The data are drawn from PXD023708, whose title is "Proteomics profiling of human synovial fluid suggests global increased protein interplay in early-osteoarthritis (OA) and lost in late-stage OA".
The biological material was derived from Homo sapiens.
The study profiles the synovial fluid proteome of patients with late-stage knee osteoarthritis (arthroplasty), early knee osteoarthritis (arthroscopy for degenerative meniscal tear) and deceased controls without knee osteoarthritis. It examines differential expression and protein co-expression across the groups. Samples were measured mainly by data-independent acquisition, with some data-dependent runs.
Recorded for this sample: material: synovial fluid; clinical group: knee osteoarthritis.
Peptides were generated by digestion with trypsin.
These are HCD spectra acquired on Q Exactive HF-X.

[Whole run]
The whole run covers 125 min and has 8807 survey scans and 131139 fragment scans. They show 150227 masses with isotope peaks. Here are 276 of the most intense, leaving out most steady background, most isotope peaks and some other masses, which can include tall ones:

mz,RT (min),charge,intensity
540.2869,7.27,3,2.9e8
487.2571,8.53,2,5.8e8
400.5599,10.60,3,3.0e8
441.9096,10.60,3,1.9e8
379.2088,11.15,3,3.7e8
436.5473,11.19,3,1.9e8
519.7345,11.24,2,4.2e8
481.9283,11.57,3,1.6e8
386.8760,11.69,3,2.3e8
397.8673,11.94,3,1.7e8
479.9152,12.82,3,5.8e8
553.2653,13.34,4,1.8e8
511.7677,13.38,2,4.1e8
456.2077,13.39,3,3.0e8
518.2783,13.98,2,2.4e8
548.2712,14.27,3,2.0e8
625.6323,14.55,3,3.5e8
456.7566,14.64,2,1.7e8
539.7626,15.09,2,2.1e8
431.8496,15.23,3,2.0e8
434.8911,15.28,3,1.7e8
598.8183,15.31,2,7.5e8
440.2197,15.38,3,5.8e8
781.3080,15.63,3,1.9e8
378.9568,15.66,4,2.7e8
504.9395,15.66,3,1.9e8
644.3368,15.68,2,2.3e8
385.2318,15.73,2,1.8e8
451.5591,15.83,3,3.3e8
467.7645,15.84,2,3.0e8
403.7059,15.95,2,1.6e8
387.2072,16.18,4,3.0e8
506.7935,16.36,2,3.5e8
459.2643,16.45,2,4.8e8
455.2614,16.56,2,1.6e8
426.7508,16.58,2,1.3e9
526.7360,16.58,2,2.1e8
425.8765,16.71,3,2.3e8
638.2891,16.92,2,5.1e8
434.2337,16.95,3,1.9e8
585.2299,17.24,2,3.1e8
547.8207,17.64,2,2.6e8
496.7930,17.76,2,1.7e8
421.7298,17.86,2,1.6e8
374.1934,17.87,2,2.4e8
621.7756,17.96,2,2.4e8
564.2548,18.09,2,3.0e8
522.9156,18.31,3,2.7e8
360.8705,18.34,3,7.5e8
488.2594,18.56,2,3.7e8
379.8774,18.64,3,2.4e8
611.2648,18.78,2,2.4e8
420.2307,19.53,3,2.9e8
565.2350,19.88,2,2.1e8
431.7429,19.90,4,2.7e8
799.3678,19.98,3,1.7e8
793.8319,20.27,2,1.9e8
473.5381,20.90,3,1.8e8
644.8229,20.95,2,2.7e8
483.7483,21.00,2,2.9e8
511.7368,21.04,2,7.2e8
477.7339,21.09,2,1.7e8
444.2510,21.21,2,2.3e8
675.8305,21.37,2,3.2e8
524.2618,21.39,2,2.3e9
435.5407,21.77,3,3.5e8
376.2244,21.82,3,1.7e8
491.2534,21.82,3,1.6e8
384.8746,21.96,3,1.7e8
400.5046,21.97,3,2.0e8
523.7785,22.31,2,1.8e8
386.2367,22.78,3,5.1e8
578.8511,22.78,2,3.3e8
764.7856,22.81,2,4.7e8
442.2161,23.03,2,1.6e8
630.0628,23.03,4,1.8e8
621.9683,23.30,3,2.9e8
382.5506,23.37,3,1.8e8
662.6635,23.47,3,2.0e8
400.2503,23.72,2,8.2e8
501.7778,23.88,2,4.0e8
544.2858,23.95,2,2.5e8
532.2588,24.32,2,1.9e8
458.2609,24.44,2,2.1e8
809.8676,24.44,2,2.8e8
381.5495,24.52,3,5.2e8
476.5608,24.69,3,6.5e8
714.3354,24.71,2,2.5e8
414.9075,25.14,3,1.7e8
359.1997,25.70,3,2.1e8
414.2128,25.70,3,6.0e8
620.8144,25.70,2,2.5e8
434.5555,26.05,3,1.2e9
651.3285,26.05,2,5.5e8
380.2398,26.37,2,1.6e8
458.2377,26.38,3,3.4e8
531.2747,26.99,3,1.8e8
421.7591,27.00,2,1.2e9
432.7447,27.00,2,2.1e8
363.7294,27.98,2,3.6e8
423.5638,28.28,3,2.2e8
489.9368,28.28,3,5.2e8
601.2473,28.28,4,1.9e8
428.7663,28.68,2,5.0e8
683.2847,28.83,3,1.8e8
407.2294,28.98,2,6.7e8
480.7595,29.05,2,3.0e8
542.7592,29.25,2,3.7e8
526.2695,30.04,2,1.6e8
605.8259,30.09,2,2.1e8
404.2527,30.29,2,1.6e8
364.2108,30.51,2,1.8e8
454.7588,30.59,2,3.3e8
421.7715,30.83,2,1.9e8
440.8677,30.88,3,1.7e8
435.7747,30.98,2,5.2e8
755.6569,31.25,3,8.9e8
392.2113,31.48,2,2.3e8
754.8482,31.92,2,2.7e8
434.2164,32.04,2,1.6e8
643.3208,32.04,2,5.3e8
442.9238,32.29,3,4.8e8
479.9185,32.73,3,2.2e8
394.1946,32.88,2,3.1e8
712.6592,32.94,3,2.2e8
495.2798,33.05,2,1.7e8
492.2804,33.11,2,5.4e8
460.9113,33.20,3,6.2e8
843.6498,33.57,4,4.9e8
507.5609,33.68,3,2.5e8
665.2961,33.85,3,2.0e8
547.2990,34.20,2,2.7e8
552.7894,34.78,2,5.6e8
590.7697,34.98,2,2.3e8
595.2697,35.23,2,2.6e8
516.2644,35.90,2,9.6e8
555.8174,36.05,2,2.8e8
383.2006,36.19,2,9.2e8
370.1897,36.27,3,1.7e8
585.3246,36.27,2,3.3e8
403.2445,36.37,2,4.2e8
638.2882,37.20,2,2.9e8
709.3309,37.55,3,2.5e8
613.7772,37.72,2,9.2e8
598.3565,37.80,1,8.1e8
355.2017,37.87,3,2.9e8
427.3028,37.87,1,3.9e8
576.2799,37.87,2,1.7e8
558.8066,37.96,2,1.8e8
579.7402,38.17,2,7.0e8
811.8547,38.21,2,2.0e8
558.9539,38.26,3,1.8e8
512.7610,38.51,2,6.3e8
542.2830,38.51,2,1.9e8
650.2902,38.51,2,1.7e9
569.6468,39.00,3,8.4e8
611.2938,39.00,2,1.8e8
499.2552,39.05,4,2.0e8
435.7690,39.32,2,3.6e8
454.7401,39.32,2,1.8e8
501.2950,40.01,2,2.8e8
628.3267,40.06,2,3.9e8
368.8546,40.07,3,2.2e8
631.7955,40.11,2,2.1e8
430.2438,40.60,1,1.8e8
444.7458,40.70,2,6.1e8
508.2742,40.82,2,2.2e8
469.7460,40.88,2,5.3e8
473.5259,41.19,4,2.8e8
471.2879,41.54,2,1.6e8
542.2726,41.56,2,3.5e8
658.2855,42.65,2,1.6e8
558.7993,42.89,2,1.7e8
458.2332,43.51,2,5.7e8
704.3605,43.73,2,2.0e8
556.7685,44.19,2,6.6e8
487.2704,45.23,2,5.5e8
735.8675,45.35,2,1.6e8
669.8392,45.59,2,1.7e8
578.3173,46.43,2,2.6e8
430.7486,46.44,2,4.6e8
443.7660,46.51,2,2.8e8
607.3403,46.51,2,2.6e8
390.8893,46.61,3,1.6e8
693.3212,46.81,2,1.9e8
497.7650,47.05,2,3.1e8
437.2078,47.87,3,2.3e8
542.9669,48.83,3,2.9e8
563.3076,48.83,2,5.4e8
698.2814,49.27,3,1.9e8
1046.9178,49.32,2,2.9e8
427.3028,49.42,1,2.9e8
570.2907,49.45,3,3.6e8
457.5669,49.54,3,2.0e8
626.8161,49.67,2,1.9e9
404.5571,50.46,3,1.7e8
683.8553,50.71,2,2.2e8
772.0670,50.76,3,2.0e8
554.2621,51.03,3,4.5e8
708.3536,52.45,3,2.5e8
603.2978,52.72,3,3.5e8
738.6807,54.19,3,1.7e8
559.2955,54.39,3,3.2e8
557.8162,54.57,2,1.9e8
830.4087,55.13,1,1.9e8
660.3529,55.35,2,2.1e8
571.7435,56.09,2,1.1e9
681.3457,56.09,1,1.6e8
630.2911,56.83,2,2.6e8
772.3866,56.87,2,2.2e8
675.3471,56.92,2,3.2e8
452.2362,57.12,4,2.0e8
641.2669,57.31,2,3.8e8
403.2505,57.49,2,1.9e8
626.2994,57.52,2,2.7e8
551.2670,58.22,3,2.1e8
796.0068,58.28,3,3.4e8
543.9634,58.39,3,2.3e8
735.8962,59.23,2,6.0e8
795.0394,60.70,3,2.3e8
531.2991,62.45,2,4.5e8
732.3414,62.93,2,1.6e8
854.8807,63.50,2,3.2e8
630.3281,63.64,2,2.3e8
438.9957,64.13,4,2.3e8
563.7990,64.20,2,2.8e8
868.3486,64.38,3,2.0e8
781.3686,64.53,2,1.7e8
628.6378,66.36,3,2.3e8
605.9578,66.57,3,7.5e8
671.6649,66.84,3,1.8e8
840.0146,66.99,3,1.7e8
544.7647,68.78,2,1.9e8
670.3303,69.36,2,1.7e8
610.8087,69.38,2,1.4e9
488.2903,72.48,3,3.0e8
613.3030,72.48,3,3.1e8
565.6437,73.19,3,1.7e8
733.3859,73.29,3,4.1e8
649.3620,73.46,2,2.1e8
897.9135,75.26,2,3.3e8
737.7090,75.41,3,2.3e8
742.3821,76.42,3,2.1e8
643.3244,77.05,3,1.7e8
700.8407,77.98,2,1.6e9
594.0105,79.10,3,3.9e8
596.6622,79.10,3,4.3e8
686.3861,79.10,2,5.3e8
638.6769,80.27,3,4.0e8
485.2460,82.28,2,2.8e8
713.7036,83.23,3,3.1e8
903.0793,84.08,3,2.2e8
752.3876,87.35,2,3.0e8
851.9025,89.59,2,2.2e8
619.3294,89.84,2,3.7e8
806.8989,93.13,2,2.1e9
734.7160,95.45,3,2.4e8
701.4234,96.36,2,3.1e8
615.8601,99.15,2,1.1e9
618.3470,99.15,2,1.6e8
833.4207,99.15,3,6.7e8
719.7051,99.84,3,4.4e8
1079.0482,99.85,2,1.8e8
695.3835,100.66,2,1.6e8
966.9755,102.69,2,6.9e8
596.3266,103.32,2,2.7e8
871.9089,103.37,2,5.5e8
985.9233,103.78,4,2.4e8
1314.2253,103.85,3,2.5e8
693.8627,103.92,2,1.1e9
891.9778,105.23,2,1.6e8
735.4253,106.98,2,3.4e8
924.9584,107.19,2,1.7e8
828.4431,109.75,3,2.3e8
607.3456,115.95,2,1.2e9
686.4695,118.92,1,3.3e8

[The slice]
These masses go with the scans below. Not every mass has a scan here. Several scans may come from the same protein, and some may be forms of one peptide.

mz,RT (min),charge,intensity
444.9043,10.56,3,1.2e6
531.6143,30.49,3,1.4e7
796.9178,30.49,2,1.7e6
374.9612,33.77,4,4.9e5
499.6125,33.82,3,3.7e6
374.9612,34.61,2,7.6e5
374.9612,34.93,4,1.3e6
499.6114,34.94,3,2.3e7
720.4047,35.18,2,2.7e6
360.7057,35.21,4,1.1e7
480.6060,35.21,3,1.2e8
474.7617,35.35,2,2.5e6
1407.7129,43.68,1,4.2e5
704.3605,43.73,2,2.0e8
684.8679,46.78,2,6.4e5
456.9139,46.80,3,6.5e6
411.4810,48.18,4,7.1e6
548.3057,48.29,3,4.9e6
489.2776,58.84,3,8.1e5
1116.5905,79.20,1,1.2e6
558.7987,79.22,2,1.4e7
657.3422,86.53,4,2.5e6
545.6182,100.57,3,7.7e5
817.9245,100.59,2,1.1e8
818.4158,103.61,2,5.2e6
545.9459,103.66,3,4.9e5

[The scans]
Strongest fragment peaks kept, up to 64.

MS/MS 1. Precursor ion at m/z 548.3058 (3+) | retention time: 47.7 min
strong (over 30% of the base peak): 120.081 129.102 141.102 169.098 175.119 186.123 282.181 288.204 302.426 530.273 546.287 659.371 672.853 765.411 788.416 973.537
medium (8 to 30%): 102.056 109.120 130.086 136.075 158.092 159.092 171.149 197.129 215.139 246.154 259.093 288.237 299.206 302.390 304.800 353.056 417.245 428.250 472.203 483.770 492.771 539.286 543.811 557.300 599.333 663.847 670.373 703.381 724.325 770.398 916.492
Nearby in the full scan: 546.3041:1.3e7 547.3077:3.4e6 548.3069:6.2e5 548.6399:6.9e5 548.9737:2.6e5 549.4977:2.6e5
Rank 1: LK[Carbamidomethyl]EEIGKELEELR
Confidence: very likely, 85%
Lower-ranked matches: anything else (long shot, 15%)
Source protein: Apolipoprotein A-IV (APOA4, P06727)
Peak assignments: {"175.119": "y1", "288.204": "y2", "417.245": "y3", "546.287": "y4", "659.371": "y5", "788.416": "y6", "973.537": "y8", "543.811": "y9^2", "672.853": "y11^2", "765.411": "y12^2", "299.206": "b2", "428.250": "b3", "670.373": "b5", "492.771": "b8^2", "158.092": "y1-17", "770.398": "y6-18", "663.847": "y11-18^2", "282.181": "b2-17", "141.102": "b2-18^2", "539.286": "b4-18", "483.770": "b8-18^2", "186.123": "internal-GK", "259.093": "internal-EE", "102.056": "E immonium"}

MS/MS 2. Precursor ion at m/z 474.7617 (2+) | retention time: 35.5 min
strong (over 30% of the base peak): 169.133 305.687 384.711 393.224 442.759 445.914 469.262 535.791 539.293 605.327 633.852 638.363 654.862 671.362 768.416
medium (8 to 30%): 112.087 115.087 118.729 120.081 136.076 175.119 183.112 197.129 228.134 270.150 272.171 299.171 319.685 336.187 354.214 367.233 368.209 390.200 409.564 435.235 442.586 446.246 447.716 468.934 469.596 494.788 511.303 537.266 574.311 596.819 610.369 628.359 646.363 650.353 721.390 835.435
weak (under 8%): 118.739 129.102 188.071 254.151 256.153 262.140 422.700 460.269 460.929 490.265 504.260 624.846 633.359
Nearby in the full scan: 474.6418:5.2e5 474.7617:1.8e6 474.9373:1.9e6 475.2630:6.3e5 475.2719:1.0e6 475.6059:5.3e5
Rank 1: LNALFQDK
Confidence: very likely, 85%
Lower-ranked matches: anything else (long shot, 15%)
Source protein: Apolipoprotein A-IV (APOA4, P06727)
Peak assignments: {"262.140": "y2", "390.200": "y3", "537.266": "y4", "650.353": "y5", "721.390": "y6", "835.435": "y7", "228.134": "b2", "299.171": "b3", "129.102": "y1-18", "120.081": "F immonium"}

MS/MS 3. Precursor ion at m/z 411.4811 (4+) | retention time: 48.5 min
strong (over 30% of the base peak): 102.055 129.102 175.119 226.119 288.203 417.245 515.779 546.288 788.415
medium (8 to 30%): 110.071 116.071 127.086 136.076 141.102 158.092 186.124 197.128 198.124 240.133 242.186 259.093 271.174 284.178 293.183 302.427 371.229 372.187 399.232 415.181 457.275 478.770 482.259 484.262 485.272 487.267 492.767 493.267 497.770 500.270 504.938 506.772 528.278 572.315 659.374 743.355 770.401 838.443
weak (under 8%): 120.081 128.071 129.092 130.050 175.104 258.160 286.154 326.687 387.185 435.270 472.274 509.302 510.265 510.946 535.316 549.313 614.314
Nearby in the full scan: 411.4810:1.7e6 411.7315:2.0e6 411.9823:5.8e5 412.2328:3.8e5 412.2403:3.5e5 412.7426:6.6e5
Same neutral mass as scan 1, in a different charge state. A modification may sit on another residue here, which would move the fragments between the two sites. Shared peaks include scan 1's b8^2, y1, y2, y3, y4, y5 and y6.
Rank 1: LKEEIGK[Carbamidomethyl]ELEELR
Confidence: likely, 75%
Lower-ranked matches: anything else (long shot, 25%)
Source protein: Apolipoprotein A-IV (APOA4, P06727), if the peptide is right
Peak assignments: {"175.119": "y1", "288.203": "y2", "417.245": "y3", "546.288": "y4", "659.374": "y5", "788.415": "y6", "487.267": "y7^2", "515.779": "y8^2", "242.186": "b2", "371.229": "b3", "500.270": "b4", "492.767": "b8^2", "549.313": "b9^2", "158.092": "y1-17", "271.174": "y2-17", "399.232": "y3-18", "528.278": "y4-18", "770.401": "y6-18", "506.772": "y8-18^2", "482.259": "b4-18", "326.687": "b6-18^2", "484.262": "b8-17^2", "472.274": "a4", "259.093": "internal-EE", "372.187": "internal-GK[Carbamidomethyl]E", "387.185": "internal-KEE", "485.272": "internal-EIGK[Carbamidomethyl]", "102.055": "E immonium", "493.267": "b8^2 iso1"}

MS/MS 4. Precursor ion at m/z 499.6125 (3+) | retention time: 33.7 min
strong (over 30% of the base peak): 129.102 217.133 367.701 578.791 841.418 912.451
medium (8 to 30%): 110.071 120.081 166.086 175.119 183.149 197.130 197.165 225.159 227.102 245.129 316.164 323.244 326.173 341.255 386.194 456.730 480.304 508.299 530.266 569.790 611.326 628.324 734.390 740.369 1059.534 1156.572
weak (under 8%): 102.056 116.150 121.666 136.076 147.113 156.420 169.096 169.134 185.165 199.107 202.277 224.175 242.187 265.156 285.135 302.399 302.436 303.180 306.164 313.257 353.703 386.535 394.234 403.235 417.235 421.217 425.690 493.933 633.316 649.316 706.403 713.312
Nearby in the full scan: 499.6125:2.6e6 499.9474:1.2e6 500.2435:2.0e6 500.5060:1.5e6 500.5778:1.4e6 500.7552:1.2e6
Rank 1: KLVPFATELH[Carbamidomethyl]ER
Confidence: likely, 65%
Lower-ranked matches: KLVPFATELHE[Carbamidomethyl]R (long shot, 10%); anything else (long shot, 25%)
These differ only in where the modification sits.
Source protein: Apolipoprotein A-IV (APOA4, P06727), if the peptide is right
Peak assignments, assuming the first: {"175.119": "y1", "611.326": "y4", "306.164": "y4^2", "740.369": "y5", "841.418": "y6", "421.217": "y6^2", "912.451": "y7", "456.730": "y7^2", "1059.534": "y8", "530.266": "y8^2", "1156.572": "y9", "578.791": "y9^2", "386.194": "y9^3", "628.324": "y10^2", "242.187": "b2", "341.255": "b3", "569.790": "y9-18^2", "224.175": "b2-18", "225.159": "b2-17", "323.244": "b3-18", "313.257": "a3", "493.933": "prec-17^3", "169.134": "internal-VP-28", "197.130": "internal-VP", "217.133": "internal-PF-28", "245.129": "internal-PF", "316.164": "internal-PFA", "102.056": "E immonium", "110.071": "H immonium", "120.081": "F immonium"}

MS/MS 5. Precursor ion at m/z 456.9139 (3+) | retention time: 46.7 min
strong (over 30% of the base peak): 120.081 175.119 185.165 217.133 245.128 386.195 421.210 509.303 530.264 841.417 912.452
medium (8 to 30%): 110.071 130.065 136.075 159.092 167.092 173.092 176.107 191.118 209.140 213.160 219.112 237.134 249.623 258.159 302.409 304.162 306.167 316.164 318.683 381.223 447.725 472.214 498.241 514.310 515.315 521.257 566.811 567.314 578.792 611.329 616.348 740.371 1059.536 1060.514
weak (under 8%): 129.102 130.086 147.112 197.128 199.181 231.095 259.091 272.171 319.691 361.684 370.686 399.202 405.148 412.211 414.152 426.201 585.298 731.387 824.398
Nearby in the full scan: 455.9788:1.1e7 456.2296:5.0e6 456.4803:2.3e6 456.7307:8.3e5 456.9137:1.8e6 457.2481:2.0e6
Rank 1: LVPFATELH[Carbamidomethyl]ER
Confidence: very likely, 90%
Source protein: Apolipoprotein A-IV (APOA4, P06727)
Peak assignments: {"175.119": "y1", "304.162": "y2", "498.241": "y3", "249.623": "y3^2", "611.329": "y4", "306.167": "y4^2", "740.371": "y5", "370.686": "y5^2", "841.417": "y6", "421.210": "y6^2", "912.452": "y7", "1059.536": "y8", "530.264": "y8^2", "578.792": "y9^2", "386.195": "y9^3", "213.160": "b2", "361.684": "y5-18^2", "824.398": "y6-17", "412.211": "y6-18^2", "447.725": "y7-18^2", "521.257": "y8-18^2", "185.165": "a2", "173.092": "internal-AT", "191.118": "internal-FA-28", "197.128": "internal-VP", "217.133": "internal-PF-28", "219.112": "internal-FA", "245.128": "internal-PF", "316.164": "internal-PFA", "110.071": "H immonium", "120.081": "F immonium"}

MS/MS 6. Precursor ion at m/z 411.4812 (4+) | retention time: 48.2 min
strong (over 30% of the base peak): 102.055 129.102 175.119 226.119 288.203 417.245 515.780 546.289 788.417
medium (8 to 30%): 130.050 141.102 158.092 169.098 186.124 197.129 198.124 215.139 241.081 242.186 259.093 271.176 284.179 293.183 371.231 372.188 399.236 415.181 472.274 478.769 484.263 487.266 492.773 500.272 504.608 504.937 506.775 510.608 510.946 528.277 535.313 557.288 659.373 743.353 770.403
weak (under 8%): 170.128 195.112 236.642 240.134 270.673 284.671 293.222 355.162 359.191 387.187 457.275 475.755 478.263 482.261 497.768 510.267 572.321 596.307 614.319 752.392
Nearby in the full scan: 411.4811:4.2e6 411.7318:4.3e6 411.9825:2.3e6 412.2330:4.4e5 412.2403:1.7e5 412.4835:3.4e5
The same neutral mass as scan 1, in a different charge state and at about the same time. A modification may sit on another residue here, which would move the fragments between the two sites. Shared peaks include that scan's b8^2, y1, y2, y3, y4, y5 and y6.
Rank 1: LKEEIGK[Carbamidomethyl]ELEELR
Confidence: very likely, 90%
Source protein: Apolipoprotein A-IV (APOA4, P06727)
Peak assignments: {"175.119": "y1", "288.203": "y2", "417.245": "y3", "546.289": "y4", "659.373": "y5", "788.417": "y6", "487.266": "y7^2", "515.780": "y8^2", "572.321": "y9^2", "510.608": "y12^3", "242.186": "b2", "371.231": "b3", "500.272": "b4", "492.773": "b8^2", "158.092": "y1-17", "271.176": "y2-17", "399.236": "y3-18", "528.277": "y4-18", "770.403": "y6-18", "478.263": "y7-18^2", "506.775": "y8-18^2", "482.261": "b4-18", "484.263": "b8-17^2", "472.274": "a4", "241.081": "internal-EE-18", "259.093": "internal-EE", "372.188": "internal-GK[Carbamidomethyl]E", "387.187": "internal-KEE", "102.055": "E immonium", "510.946": "y12^3 iso1"}

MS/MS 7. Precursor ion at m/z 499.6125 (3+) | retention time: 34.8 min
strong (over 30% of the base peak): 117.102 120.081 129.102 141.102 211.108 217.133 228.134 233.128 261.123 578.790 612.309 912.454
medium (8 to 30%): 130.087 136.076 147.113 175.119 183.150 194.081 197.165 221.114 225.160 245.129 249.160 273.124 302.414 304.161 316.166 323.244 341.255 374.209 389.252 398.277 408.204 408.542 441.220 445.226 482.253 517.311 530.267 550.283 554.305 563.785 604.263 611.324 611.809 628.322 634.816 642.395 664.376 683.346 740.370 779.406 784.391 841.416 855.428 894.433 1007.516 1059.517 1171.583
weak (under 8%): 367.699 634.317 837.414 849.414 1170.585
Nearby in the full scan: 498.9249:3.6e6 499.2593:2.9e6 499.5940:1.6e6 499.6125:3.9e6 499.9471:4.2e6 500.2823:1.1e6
Compared with scan 5, this peptide measures about 128.10 Da heavier. Recurring here: scan 5's y1, y2, y5, y6, y7, y8, y8^2 and y9^2. Shifted by that mass: that scan's b2 to 341.255 (b3 here).
Rank 1: KLVPFATE[Carbamidomethyl]LHER
Confidence: toss-up, 60%
Lower-ranked matches: anything else (toss-up, 40%)
Source protein: Apolipoprotein A-IV (APOA4, P06727), if the peptide is right
Peak assignments: {"175.119": "y1", "304.161": "y2", "441.220": "y3", "221.114": "y3^2", "554.305": "y4", "740.370": "y5", "841.416": "y6", "912.454": "y7", "1059.517": "y8", "530.267": "y8^2", "578.790": "y9^2", "628.322": "y10^2", "341.255": "b3", "225.160": "b2-17", "323.244": "b3-18", "316.166": "internal-PFA", "120.081": "F immonium"}

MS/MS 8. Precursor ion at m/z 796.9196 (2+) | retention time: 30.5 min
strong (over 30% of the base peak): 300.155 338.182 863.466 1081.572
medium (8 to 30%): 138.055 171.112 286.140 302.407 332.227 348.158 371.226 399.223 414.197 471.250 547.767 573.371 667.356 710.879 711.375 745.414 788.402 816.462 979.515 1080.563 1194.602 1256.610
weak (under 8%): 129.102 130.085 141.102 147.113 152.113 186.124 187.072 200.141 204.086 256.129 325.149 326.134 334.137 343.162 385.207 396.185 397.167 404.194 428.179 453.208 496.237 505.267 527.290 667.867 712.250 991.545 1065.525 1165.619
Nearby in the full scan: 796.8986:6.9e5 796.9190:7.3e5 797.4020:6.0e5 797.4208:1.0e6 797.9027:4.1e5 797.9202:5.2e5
Rank 1: LGEVNTYAGDLQK[Carbamidomethyl]K
Confidence: very likely, 90%
Source protein: Apolipoprotein A-IV (APOA4, P06727)
Peak assignments: {"147.113": "y1", "332.227": "y2", "573.371": "y4", "745.414": "y6", "816.462": "y7", "979.515": "y8", "1080.563": "y9", "1194.602": "y10", "171.112": "b2", "300.155": "b3", "399.223": "b4", "129.102": "y1-18", "130.085": "y1-17", "496.237": "b5-17", "371.226": "a4", "788.402": "prec-17^2", "286.140": "internal-GEV", "325.149": "internal-EVN-18", "343.162": "internal-EVN", "414.197": "internal-GDLQ"}

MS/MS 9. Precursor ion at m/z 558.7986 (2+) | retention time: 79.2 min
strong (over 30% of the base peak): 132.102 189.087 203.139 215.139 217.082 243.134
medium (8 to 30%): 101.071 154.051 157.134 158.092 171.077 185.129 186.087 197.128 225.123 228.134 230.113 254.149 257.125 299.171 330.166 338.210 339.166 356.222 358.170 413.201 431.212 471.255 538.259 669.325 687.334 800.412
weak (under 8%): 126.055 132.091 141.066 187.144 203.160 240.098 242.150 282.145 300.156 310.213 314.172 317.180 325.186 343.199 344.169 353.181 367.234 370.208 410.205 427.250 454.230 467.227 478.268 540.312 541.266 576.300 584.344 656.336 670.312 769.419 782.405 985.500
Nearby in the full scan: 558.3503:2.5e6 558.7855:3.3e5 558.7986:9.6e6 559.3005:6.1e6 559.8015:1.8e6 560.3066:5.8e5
Rank 1: SELTQQLNAL
Confidence: near certain, 99%
Source protein: Apolipoprotein A-IV (APOA4, P06727)
Peak assignments: {"132.102": "y1", "203.139": "y2", "317.180": "y3", "217.082": "b2", "330.166": "b3", "431.212": "b4", "687.334": "b6", "800.412": "b7", "985.500": "b9", "185.129": "y2-18", "299.171": "y3-18", "300.156": "y3-17", "769.419": "y7-18", "413.201": "b4-18", "541.266": "b5-18", "669.325": "b6-18", "670.312": "b6-17", "782.405": "b7-18", "189.087": "a2", "158.092": "internal-NA-28", "186.087": "internal-NA", "187.144": "internal-LT-28", "197.128": "internal-LT-18", "215.139": "internal-LT", "225.123": "internal-EL-18", "228.134": "internal-LN", "230.113": "internal-TQ", "242.150": "internal-QL", "243.134": "internal-EL", "257.125": "internal-QQ", "325.186": "internal-LTQ-18", "343.199": "internal-LTQ", "358.170": "internal-TQQ", "370.208": "internal-QQL", "471.255": "internal-LTQQ", "101.071": "Q immonium"}

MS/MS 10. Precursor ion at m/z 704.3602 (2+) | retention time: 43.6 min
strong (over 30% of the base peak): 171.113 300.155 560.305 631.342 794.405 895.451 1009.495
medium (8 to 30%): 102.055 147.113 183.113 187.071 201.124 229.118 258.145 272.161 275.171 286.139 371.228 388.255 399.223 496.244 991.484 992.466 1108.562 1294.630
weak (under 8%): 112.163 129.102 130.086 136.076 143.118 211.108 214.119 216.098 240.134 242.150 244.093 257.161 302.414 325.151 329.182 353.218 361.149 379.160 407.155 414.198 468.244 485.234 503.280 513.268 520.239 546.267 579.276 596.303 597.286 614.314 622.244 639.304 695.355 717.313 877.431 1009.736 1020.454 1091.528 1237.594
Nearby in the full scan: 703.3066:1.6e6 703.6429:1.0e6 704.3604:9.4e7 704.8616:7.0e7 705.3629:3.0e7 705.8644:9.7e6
Against scan 8, this peptide measures about 185.12 Da lighter. The peaks in common include scan 8's b2, b3, b4 and y1. Moved by the same mass: that scan's y4 to 388.255 (y3 here), y6 to 560.305 (y5 here), y7 to 631.342 (y6 here), y8 to 794.405 (y7 here), y9 to 895.451 (y8 here).
Rank 1: LGEVNTYAGDLQK
Confidence: near certain, 99%
Source protein: Apolipoprotein A-IV (APOA4, P06727)
Peak assignments: {"147.113": "y1", "275.171": "y2", "388.255": "y3", "503.280": "y4", "560.305": "y5", "631.342": "y6", "794.405": "y7", "895.451": "y8", "1009.495": "y9", "1108.562": "y10", "1237.594": "y11", "1294.630": "y12", "171.113": "b2", "300.155": "b3", "399.223": "b4", "513.268": "b5", "614.314": "b6", "1020.454": "b10", "129.102": "y1-18", "130.086": "y1-17", "257.161": "y2-18", "258.145": "y2-17", "371.228": "y3-17", "991.484": "y9-18", "992.466": "y9-17", "1091.528": "y10-17", "546.267": "y10-17^2", "639.304": "y12-17^2", "496.244": "b5-17", "596.303": "b6-18", "597.286": "b6-17", "143.118": "a2", "272.161": "a3", "695.355": "prec-18^2", "187.071": "internal-GE", "201.124": "internal-EV-28", "211.108": "internal-EV-18", "214.119": "internal-VN", "216.098": "internal-NT", "229.118": "internal-EV", "242.150": "internal-LQ", "244.093": "internal-AGD", "286.139": "internal-GEV", "361.149": "internal-NTY-18", "379.160": "internal-NTY", "407.155": "internal-YAGD", "414.198": "internal-GDLQ", "102.055": "E immonium", "136.076": "Y immonium"}

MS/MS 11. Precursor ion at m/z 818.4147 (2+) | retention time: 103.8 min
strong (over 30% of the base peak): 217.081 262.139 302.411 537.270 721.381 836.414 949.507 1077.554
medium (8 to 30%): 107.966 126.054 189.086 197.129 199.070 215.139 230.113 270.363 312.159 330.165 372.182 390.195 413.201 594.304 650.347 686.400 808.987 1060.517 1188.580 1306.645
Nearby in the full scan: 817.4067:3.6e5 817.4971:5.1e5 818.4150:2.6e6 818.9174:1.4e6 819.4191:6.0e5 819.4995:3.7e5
Relative to scan 9, the neutral mass is about 519.23 Da heavier. The peaks in common include scan 9's b2 and b3. Moved by the same mass: that scan's y3 to 836.414 (y7 here).
Rank 1: SELTQQLN[Deamidated]ALFQDK
Confidence: near certain, 99%
Source protein: Apolipoprotein A-IV (APOA4, P06727)
Peak assignments: {"262.139": "y2", "390.195": "y3", "537.270": "y4", "650.347": "y5", "721.381": "y6", "836.414": "y7", "949.507": "y8", "1077.554": "y9", "1306.645": "y11", "217.081": "b2", "330.165": "b3", "372.182": "y3-18", "1060.517": "y9-17", "1188.580": "y10-17", "594.304": "y10-18^2", "199.070": "b2-18", "312.159": "b3-18", "413.201": "b4-18", "189.086": "a2", "197.129": "internal-LT-18", "215.139": "internal-LT", "230.113": "internal-TQ"}

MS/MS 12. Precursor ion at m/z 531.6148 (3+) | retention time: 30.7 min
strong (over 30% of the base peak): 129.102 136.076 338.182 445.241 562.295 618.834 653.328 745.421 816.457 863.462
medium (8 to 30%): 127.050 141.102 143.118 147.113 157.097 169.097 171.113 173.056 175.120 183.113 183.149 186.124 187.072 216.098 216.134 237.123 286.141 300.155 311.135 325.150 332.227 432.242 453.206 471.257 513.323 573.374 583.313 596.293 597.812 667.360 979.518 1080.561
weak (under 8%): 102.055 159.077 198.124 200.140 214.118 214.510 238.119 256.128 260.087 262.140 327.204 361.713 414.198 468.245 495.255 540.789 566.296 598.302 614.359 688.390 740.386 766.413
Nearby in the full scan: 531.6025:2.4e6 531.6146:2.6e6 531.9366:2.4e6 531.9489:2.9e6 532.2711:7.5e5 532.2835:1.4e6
The same neutral mass as scan 8, at another charge and at about the same time. The peaks in common include scan 8's b3, y1, y2, y4, y6, y7, y8 and y9.
Rank 1: LGEVNTYAGDLQK[Carbamidomethyl]K
Confidence: very likely, 90%
Source protein: Apolipoprotein A-IV (APOA4, P06727)
Peak assignments: {"147.113": "y1", "332.227": "y2", "573.374": "y4", "688.390": "y5", "745.421": "y6", "816.457": "y7", "979.518": "y8", "1080.561": "y9", "540.789": "y9^2", "597.812": "y10^2", "740.386": "y13^2", "171.113": "b2", "300.155": "b3", "129.102": "y1-18", "495.255": "b5-18", "143.118": "a2", "286.141": "internal-GEV", "414.198": "internal-GDLQ", "102.055": "E immonium", "136.076": "Y immonium"}

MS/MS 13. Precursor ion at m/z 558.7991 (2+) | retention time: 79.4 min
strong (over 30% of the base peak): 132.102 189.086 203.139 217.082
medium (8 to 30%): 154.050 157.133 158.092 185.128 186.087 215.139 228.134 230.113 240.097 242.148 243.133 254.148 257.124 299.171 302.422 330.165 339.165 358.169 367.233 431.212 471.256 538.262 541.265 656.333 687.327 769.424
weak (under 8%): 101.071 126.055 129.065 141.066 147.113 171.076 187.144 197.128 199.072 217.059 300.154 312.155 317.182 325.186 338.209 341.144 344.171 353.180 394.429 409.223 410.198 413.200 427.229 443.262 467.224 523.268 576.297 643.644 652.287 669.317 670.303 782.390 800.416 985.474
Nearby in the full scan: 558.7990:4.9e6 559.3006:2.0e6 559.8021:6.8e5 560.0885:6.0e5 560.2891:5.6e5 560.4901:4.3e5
The same precursor as scan 9 and at about the same time. Recurring here: that scan's b2, b3, b4, b6, b7, y1, y2 and y3.
Rank 1: SELTQQLNAL
Confidence: near certain, 99%
Source protein: Apolipoprotein A-IV (APOA4, P06727)
Peak assignments: {"132.102": "y1", "203.139": "y2", "317.182": "y3", "217.082": "b2", "330.165": "b3", "431.212": "b4", "687.327": "b6", "800.416": "b7", "185.128": "y2-18", "299.171": "y3-18", "300.154": "y3-17", "769.424": "y7-18", "199.072": "b2-18", "312.155": "b3-18", "413.200": "b4-18", "541.265": "b5-18", "669.317": "b6-18", "670.303": "b6-17", "189.086": "a2", "158.092": "internal-NA-28", "186.087": "internal-NA", "187.144": "internal-LT-28", "197.128": "internal-LT-18", "215.139": "internal-LT", "228.134": "internal-LN", "230.113": "internal-TQ", "242.148": "internal-QL", "243.133": "internal-EL", "257.124": "internal-QQ", "358.169": "internal-TQQ", "427.229": "internal-QLNA", "471.256": "internal-LTQQ", "101.071": "Q immonium"}

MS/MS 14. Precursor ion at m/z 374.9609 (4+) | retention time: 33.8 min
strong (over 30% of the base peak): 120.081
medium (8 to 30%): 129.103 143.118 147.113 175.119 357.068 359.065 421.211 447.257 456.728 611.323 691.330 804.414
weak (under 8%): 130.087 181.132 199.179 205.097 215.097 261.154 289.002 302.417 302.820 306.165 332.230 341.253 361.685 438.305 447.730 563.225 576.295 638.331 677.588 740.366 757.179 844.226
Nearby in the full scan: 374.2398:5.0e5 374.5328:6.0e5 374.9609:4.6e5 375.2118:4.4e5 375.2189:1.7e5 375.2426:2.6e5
Compared with scan 5, the neutral mass is about 128.09 Da heavier. Recurring here: that scan's y1, y4, y4^2, y5 and y6^2. Shifted by that mass: scan 5's b2 to 341.253 (b3 here).
Rank 1: KLVPFATELH[Carbamidomethyl]ER
Confidence: likely, 65%
Lower-ranked matches: KLVPFATELHE[Carbamidomethyl]R (long shot, 10%); anything else (long shot, 25%)
These differ only in where the modification sits.
Source protein: Apolipoprotein A-IV (APOA4, P06727), if the peptide is right
Peak assignments, assuming the first: {"175.119": "y1", "611.323": "y4", "306.165": "y4^2", "740.366": "y5", "421.211": "y6^2", "456.728": "y7^2", "341.253": "b3", "438.305": "b4", "361.685": "y5-18^2", "120.081": "F immonium"}

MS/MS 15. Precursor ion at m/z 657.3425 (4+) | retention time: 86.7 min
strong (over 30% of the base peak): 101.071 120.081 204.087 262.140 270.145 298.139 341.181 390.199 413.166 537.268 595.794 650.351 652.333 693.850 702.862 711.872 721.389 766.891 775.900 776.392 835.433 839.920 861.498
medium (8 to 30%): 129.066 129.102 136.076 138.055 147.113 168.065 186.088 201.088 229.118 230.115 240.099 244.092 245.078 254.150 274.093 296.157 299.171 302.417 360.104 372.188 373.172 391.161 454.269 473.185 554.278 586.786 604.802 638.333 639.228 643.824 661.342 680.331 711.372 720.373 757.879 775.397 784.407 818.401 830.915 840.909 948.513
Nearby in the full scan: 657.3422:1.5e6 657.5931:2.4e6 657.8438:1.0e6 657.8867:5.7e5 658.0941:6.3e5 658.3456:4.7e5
Rank 1: EAVEHLQK[Carbamidomethyl]SELTQQLNALFQDK
Confidence: long shot, 35%
Lower-ranked matches: EAVEH[Carbamidomethyl]LQKSELTQQLNALFQDK (long shot, 20%); anything else (toss-up, 45%)
These differ only in where the modification sits.
Source protein: Apolipoprotein A-IV (APOA4, P06727), if the peptide is right
Peak assignments, assuming the first: {"147.113": "y1", "262.140": "y2", "390.199": "y3", "537.268": "y4", "650.351": "y5", "721.389": "y6", "835.433": "y7", "948.513": "y8", "201.088": "b2", "604.802": "b10^2", "661.342": "b11^2", "711.872": "b12^2", "775.900": "b13^2", "839.920": "b14^2", "129.102": "y1-18", "372.188": "y3-18", "373.172": "y3-17", "818.401": "y7-17", "595.794": "b10-18^2", "652.333": "b11-18^2", "702.862": "b12-18^2", "766.891": "b13-18^2", "830.915": "b14-18^2", "186.088": "internal-NA", "229.118": "internal-VE", "230.115": "internal-TQ", "244.092": "internal-QD", "299.171": "internal-LNA", "391.161": "internal-FQD", "101.071": "Q immonium", "120.081": "F immonium"}

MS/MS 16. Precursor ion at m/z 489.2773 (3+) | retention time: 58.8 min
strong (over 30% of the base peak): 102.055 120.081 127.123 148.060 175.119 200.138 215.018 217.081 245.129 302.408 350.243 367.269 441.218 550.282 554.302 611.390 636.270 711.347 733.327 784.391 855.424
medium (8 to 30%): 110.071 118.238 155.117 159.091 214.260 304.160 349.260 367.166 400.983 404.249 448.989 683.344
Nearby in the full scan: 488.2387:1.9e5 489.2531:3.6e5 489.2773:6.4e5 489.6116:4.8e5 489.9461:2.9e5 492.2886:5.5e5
Rank 1: [Delta:H(2)C(2)]-KLVPFATELHER
Confidence: very likely, 90%
Source protein: Apolipoprotein A-IV (APOA4, P06727)
Peak assignments: {"175.119": "y1", "304.160": "y2", "441.218": "y3", "554.302": "y4", "683.344": "y5", "784.391": "y6", "855.424": "y7", "550.282": "y9^2", "155.117": "b1", "367.269": "b3", "611.390": "b5", "349.260": "b3-18", "350.243": "b3-17", "127.123": "a1", "245.129": "internal-PF", "102.055": "E immonium", "110.071": "H immonium", "120.081": "F immonium"}

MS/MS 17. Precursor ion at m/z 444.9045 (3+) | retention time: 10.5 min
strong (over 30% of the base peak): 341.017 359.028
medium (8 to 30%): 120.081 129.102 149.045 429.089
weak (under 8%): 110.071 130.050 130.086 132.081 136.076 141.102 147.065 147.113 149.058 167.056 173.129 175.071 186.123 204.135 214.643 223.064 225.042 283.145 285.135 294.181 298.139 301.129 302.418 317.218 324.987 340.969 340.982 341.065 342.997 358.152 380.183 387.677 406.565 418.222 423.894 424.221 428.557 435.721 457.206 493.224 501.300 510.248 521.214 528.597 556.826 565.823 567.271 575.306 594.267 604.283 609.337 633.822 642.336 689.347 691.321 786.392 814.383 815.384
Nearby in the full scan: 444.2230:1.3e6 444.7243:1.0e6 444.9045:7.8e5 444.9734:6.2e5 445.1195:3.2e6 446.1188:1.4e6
Rank 1: DSEKLK[Carbamidomethyl]EEIGK
Confidence: long shot, 20%
Lower-ranked matches: DSEK[Carbamidomethyl]LKEEIGK (long shot, 20%); anything else (toss-up, 60%)
These differ only in where the modification sits.
Source protein: Apolipoprotein A-IV (APOA4, P06727), if the peptide is right
Peak assignments, assuming the first: {"147.113": "y1", "204.135": "y2", "317.218": "y3", "575.306": "y5", "501.300": "y8^2", "565.823": "y9^2", "609.337": "y10^2", "406.565": "y10^3", "129.102": "y1-18", "130.086": "y1-17", "186.123": "y2-18", "556.826": "y9-18^2", "435.721": "b7-17^2", "175.071": "a2"}

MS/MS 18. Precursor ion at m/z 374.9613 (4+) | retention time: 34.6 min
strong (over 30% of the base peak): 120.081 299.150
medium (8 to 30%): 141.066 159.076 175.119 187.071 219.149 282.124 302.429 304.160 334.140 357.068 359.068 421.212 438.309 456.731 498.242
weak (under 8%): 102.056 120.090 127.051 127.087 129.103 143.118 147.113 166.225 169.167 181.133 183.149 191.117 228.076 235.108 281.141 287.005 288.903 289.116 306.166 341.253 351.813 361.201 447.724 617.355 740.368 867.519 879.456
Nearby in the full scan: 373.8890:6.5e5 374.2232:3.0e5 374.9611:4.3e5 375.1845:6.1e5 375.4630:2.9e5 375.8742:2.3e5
Relative to scan 5, the neutral mass is about 128.10 Da heavier. Shared peaks include that scan's y1, y2, y3, y4^2, y5 and y6^2. Moved by the same mass: scan 5's b2 to 341.253 (b3 here).
Rank 1: KLVPFATELH[Carbamidomethyl]ER
Confidence: likely, 75%
Lower-ranked matches: anything else (long shot, 25%)
Source protein: Apolipoprotein A-IV (APOA4, P06727), if the peptide is right
Peak assignments: {"175.119": "y1", "304.160": "y2", "498.242": "y3", "306.166": "y4^2", "740.368": "y5", "421.212": "y6^2", "281.141": "y6^3", "456.731": "y7^2", "341.253": "b3", "438.309": "b4", "447.724": "y7-18^2", "102.056": "E immonium", "120.081": "F immonium"}

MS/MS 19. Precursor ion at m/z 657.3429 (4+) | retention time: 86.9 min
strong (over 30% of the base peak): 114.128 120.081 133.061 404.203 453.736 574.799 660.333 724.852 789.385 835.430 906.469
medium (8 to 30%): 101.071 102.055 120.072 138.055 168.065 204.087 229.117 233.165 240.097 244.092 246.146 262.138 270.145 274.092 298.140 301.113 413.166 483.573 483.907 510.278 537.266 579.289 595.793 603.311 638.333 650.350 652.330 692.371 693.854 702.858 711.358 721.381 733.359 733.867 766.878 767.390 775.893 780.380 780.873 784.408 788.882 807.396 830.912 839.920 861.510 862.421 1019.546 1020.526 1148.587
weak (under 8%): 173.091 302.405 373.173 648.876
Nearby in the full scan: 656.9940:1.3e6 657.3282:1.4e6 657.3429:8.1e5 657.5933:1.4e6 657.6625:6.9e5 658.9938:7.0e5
Rank 1: no reliable match

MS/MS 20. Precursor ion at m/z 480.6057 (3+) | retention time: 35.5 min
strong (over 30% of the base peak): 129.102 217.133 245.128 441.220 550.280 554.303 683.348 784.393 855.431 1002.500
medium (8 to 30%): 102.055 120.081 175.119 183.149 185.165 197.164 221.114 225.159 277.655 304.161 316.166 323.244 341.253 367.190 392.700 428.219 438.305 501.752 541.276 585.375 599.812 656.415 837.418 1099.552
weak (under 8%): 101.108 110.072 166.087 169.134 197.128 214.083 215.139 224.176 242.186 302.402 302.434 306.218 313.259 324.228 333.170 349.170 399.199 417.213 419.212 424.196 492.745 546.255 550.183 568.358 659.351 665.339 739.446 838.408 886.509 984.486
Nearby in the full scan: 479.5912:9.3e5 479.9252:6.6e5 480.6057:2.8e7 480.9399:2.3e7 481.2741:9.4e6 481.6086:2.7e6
Against scan 16, this peptide measures about 26.01 Da lighter. Recurring here: that scan's y1, y2, y3, y4, y5, y6, y7 and y9^2. Moved by the same mass: scan 16's b3 to 341.253, b5 to 585.375.
Rank 1: KLVPFATELHER
Confidence: near certain, 99%
Source protein: Apolipoprotein A-IV (APOA4, P06727)
Peak assignments: {"175.119": "y1", "304.161": "y2", "441.220": "y3", "221.114": "y3^2", "554.303": "y4", "277.655": "y4^2", "683.348": "y5", "784.393": "y6", "392.700": "y6^2", "855.431": "y7", "428.219": "y7^2", "1002.500": "y8", "501.752": "y8^2", "1099.552": "y9", "550.280": "y9^2", "367.190": "y9^3", "599.812": "y10^2", "242.186": "b2", "341.253": "b3", "438.305": "b4", "585.375": "b5", "656.415": "b6", "886.509": "b8", "424.196": "y3-17", "665.339": "y5-18", "333.170": "y5-18^2", "837.418": "y7-18", "838.408": "y7-17", "419.212": "y7-18^2", "984.486": "y8-18", "492.745": "y8-18^2", "541.276": "y9-18^2", "224.176": "b2-18", "225.159": "b2-17", "323.244": "b3-18", "324.228": "b3-17", "739.446": "b7-18", "101.108": "a1", "313.259": "a3", "169.134": "internal-VP-28", "197.128": "internal-VP", "217.133": "internal-PF-28", "245.128": "internal-PF", "316.166": "internal-PFA", "417.213": "internal-PFAT", "546.255": "internal-PFATE", "102.055": "E immonium", "110.072": "H immonium", "120.081": "F immonium"}

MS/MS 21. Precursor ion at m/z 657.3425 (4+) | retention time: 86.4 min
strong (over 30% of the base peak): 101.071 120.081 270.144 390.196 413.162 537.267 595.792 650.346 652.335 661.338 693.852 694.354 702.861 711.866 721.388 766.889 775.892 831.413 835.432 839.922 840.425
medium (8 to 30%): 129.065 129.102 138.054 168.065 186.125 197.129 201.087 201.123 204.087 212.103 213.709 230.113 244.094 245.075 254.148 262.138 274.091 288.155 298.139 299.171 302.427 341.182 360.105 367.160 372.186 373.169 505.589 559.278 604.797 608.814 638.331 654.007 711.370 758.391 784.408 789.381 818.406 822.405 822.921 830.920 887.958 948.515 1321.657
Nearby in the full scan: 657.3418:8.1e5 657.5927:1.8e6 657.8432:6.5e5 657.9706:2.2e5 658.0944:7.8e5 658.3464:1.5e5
Compared with scan 2, this peptide measures about 1677.83 Da heavier. Recurring here: that scan's y2, y3, y4, y5, y6 and y7.
Rank 1: EAVEHLQK[Carbamidomethyl]SELTQQLNALFQDK
Confidence: toss-up, 55%
Lower-ranked matches: EAVEH[Carbamidomethyl]LQKSELTQQLNALFQDK (long shot, 15%); EAVEHLQKSE[Carbamidomethyl]LTQQLNALFQDK (long shot, 5%); anything else (long shot, 25%)
These differ only in where the modification sits.
Source protein: Apolipoprotein A-IV (APOA4, P06727), if the peptide is right
Peak assignments, assuming the first: {"262.138": "y2", "390.196": "y3", "537.267": "y4", "650.346": "y5", "721.388": "y6", "835.432": "y7", "948.515": "y8", "201.087": "b2", "604.797": "b10^2", "1321.657": "b11", "661.338": "b11^2", "711.866": "b12^2", "775.892": "b13^2", "839.922": "b14^2", "129.102": "y1-18", "372.186": "y3-18", "373.169": "y3-17", "818.406": "y7-17", "789.381": "b7-18", "595.792": "b10-18^2", "652.335": "b11-18^2", "702.861": "b12-18^2", "766.889": "b13-18^2", "830.920": "b14-18^2", "831.413": "b14-17^2", "887.958": "b15-17^2", "212.103": "internal-TQ-18", "230.113": "internal-TQ", "244.094": "internal-QD", "299.171": "internal-LNA", "101.071": "Q immonium", "120.081": "F immonium", "840.425": "b14^2 iso1"}

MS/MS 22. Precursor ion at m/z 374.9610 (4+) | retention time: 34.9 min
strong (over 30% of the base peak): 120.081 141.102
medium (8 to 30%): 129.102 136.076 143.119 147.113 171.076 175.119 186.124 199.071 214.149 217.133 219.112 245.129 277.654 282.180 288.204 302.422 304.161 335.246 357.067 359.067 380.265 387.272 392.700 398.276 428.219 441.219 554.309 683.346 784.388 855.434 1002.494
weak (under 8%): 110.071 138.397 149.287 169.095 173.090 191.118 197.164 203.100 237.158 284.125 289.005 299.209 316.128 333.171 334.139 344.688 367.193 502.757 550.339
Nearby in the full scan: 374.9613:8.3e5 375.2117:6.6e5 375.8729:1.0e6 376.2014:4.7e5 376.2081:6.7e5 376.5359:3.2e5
Compared with scan 20, this peptide measures about 57.02 Da heavier. The peaks in common include scan 20's y4^2, y5, y6, y6^2, y7, y7^2, y8 and y9^3. Shifted by that mass: that scan's b2 to 299.209, b3 to 398.276.
Rank 1: K[Carbamidomethyl]LVPFATELHER
Confidence: likely, 65%
Lower-ranked matches: [Carbamidomethyl]-KLVPFATELHER (long shot, 25%)
These differ only in where the modification sits.
Source protein: Apolipoprotein A-IV (APOA4, P06727)
Peak assignments, assuming the first: {"175.119": "y1", "304.161": "y2", "441.219": "y3", "554.309": "y4", "277.654": "y4^2", "683.346": "y5", "784.388": "y6", "392.700": "y6^2", "855.434": "y7", "428.219": "y7^2", "1002.494": "y8", "367.193": "y9^3", "299.209": "b2", "398.276": "b3", "333.171": "y5-18^2", "282.180": "b2-17", "141.102": "b2-18^2", "380.265": "b3-18", "173.090": "internal-AT", "191.118": "internal-FA-28", "217.133": "internal-PF-28", "219.112": "internal-FA", "245.129": "internal-PF", "110.071": "H immonium", "120.081": "F immonium"}

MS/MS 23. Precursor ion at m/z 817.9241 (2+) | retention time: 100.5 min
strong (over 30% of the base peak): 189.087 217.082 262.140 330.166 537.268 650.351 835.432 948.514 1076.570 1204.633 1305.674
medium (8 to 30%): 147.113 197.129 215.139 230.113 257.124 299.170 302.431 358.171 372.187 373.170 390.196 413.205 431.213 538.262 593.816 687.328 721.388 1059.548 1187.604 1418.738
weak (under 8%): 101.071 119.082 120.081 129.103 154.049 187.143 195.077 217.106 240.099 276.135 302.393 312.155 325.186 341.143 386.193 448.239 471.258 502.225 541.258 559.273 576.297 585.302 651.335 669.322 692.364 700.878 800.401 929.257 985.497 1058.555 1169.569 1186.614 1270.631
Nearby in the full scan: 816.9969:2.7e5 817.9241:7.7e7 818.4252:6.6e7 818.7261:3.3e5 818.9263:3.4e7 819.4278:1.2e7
Against scan 11, the neutral mass is about 0.98 Da lighter. Shared peaks include that scan's b2, b3, y2, y3, y4, y5 and y6. Moved by the same mass: scan 11's y7 to 835.432, y8 to 948.514, y9 to 1076.570, y11 to 1305.674.
Rank 1: SELTQQLNALFQDK
Confidence: near certain, 99%
Source protein: Apolipoprotein A-IV (APOA4, P06727)
Peak assignments: {"147.113": "y1", "262.140": "y2", "390.196": "y3", "537.268": "y4", "650.351": "y5", "721.388": "y6", "835.432": "y7", "948.514": "y8", "1076.570": "y9", "1204.633": "y10", "1305.674": "y11", "217.082": "b2", "330.166": "b3", "431.213": "b4", "559.273": "b5", "687.328": "b6", "985.497": "b9", "129.103": "y1-18", "372.187": "y3-18", "373.170": "y3-17", "1058.555": "y9-18", "1059.548": "y9-17", "1186.614": "y10-18", "1187.604": "y10-17", "593.816": "y10-18^2", "700.878": "y12-18^2", "312.155": "b3-18", "413.205": "b4-18", "541.258": "b5-18", "669.322": "b6-18", "189.087": "a2", "187.143": "internal-LT-28", "197.129": "internal-LT-18", "215.139": "internal-LT", "230.113": "internal-TQ", "257.124": "internal-QQ", "276.135": "internal-FQ", "299.170": "internal-LNA", "358.171": "internal-TQQ", "471.258": "internal-LTQQ", "101.071": "Q immonium", "120.081": "F immonium"}

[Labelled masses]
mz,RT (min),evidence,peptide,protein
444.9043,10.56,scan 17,DSEKLK[Carbamidomethyl]EEIGK (only a guess),"APOA4, if the peptide is right"
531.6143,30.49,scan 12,LGEVNTYAGDLQK[Carbamidomethyl]K,APOA4
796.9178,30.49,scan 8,LGEVNTYAGDLQK[Carbamidomethyl]K,APOA4
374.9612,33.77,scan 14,KLVPFATELH[Carbamidomethyl]ER (uncertain),"APOA4, if the peptide is right"
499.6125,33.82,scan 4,KLVPFATELH[Carbamidomethyl]ER (uncertain),"APOA4, if the peptide is right"
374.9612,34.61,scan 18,KLVPFATELH[Carbamidomethyl]ER (uncertain),"APOA4, if the peptide is right"
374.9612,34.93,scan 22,K[Carbamidomethyl]LVPFATELHER (site uncertain),APOA4
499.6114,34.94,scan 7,KLVPFATE[Carbamidomethyl]LHER (uncertain),"APOA4, if the peptide is right"
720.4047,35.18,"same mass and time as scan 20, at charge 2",KLVPFATELHER,APOA4
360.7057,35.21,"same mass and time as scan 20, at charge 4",KLVPFATELHER,APOA4
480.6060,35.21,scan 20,KLVPFATELHER,APOA4
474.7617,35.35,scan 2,LNALFQDK,APOA4
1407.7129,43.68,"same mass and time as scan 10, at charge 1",LGEVNTYAGDLQK,APOA4
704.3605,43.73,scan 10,LGEVNTYAGDLQK,APOA4
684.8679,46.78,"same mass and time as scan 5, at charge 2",LVPFATELH[Carbamidomethyl]ER,APOA4
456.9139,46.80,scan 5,LVPFATELH[Carbamidomethyl]ER,APOA4
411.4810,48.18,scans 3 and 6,LKEEIGK[Carbamidomethyl]ELEELR,APOA4
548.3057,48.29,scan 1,LK[Carbamidomethyl]EEIGKELEELR,APOA4
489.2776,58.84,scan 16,[Delta:H(2)C(2)]-KLVPFATELHER,APOA4
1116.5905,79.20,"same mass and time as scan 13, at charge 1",SELTQQLNAL,APOA4
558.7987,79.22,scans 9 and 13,SELTQQLNAL,APOA4
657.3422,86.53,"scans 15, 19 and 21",EAVEHLQK[Carbamidomethyl]SELTQQLNALFQDK (uncertain),"APOA4, if the peptide is right"
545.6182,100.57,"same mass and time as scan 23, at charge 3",SELTQQLNALFQDK,APOA4
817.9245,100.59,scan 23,SELTQQLNALFQDK,APOA4
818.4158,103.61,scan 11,SELTQQLN[Deamidated]ALFQDK,APOA4
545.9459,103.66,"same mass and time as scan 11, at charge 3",SELTQQLN[Deamidated]ALFQDK,APOA4

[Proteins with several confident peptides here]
- Scans 1, 2, 5, 6, 8, 9, 10, 11, 12, 13, 16, 20, 22 and 23: 8 peptides of Apolipoprotein A-IV (APOA4, P06727). These scans cover residues 52-90 and 98-110 of its 396 residues. Scans 3, 4, 7, 14, 15, 17, 18 and 21 may belong here too.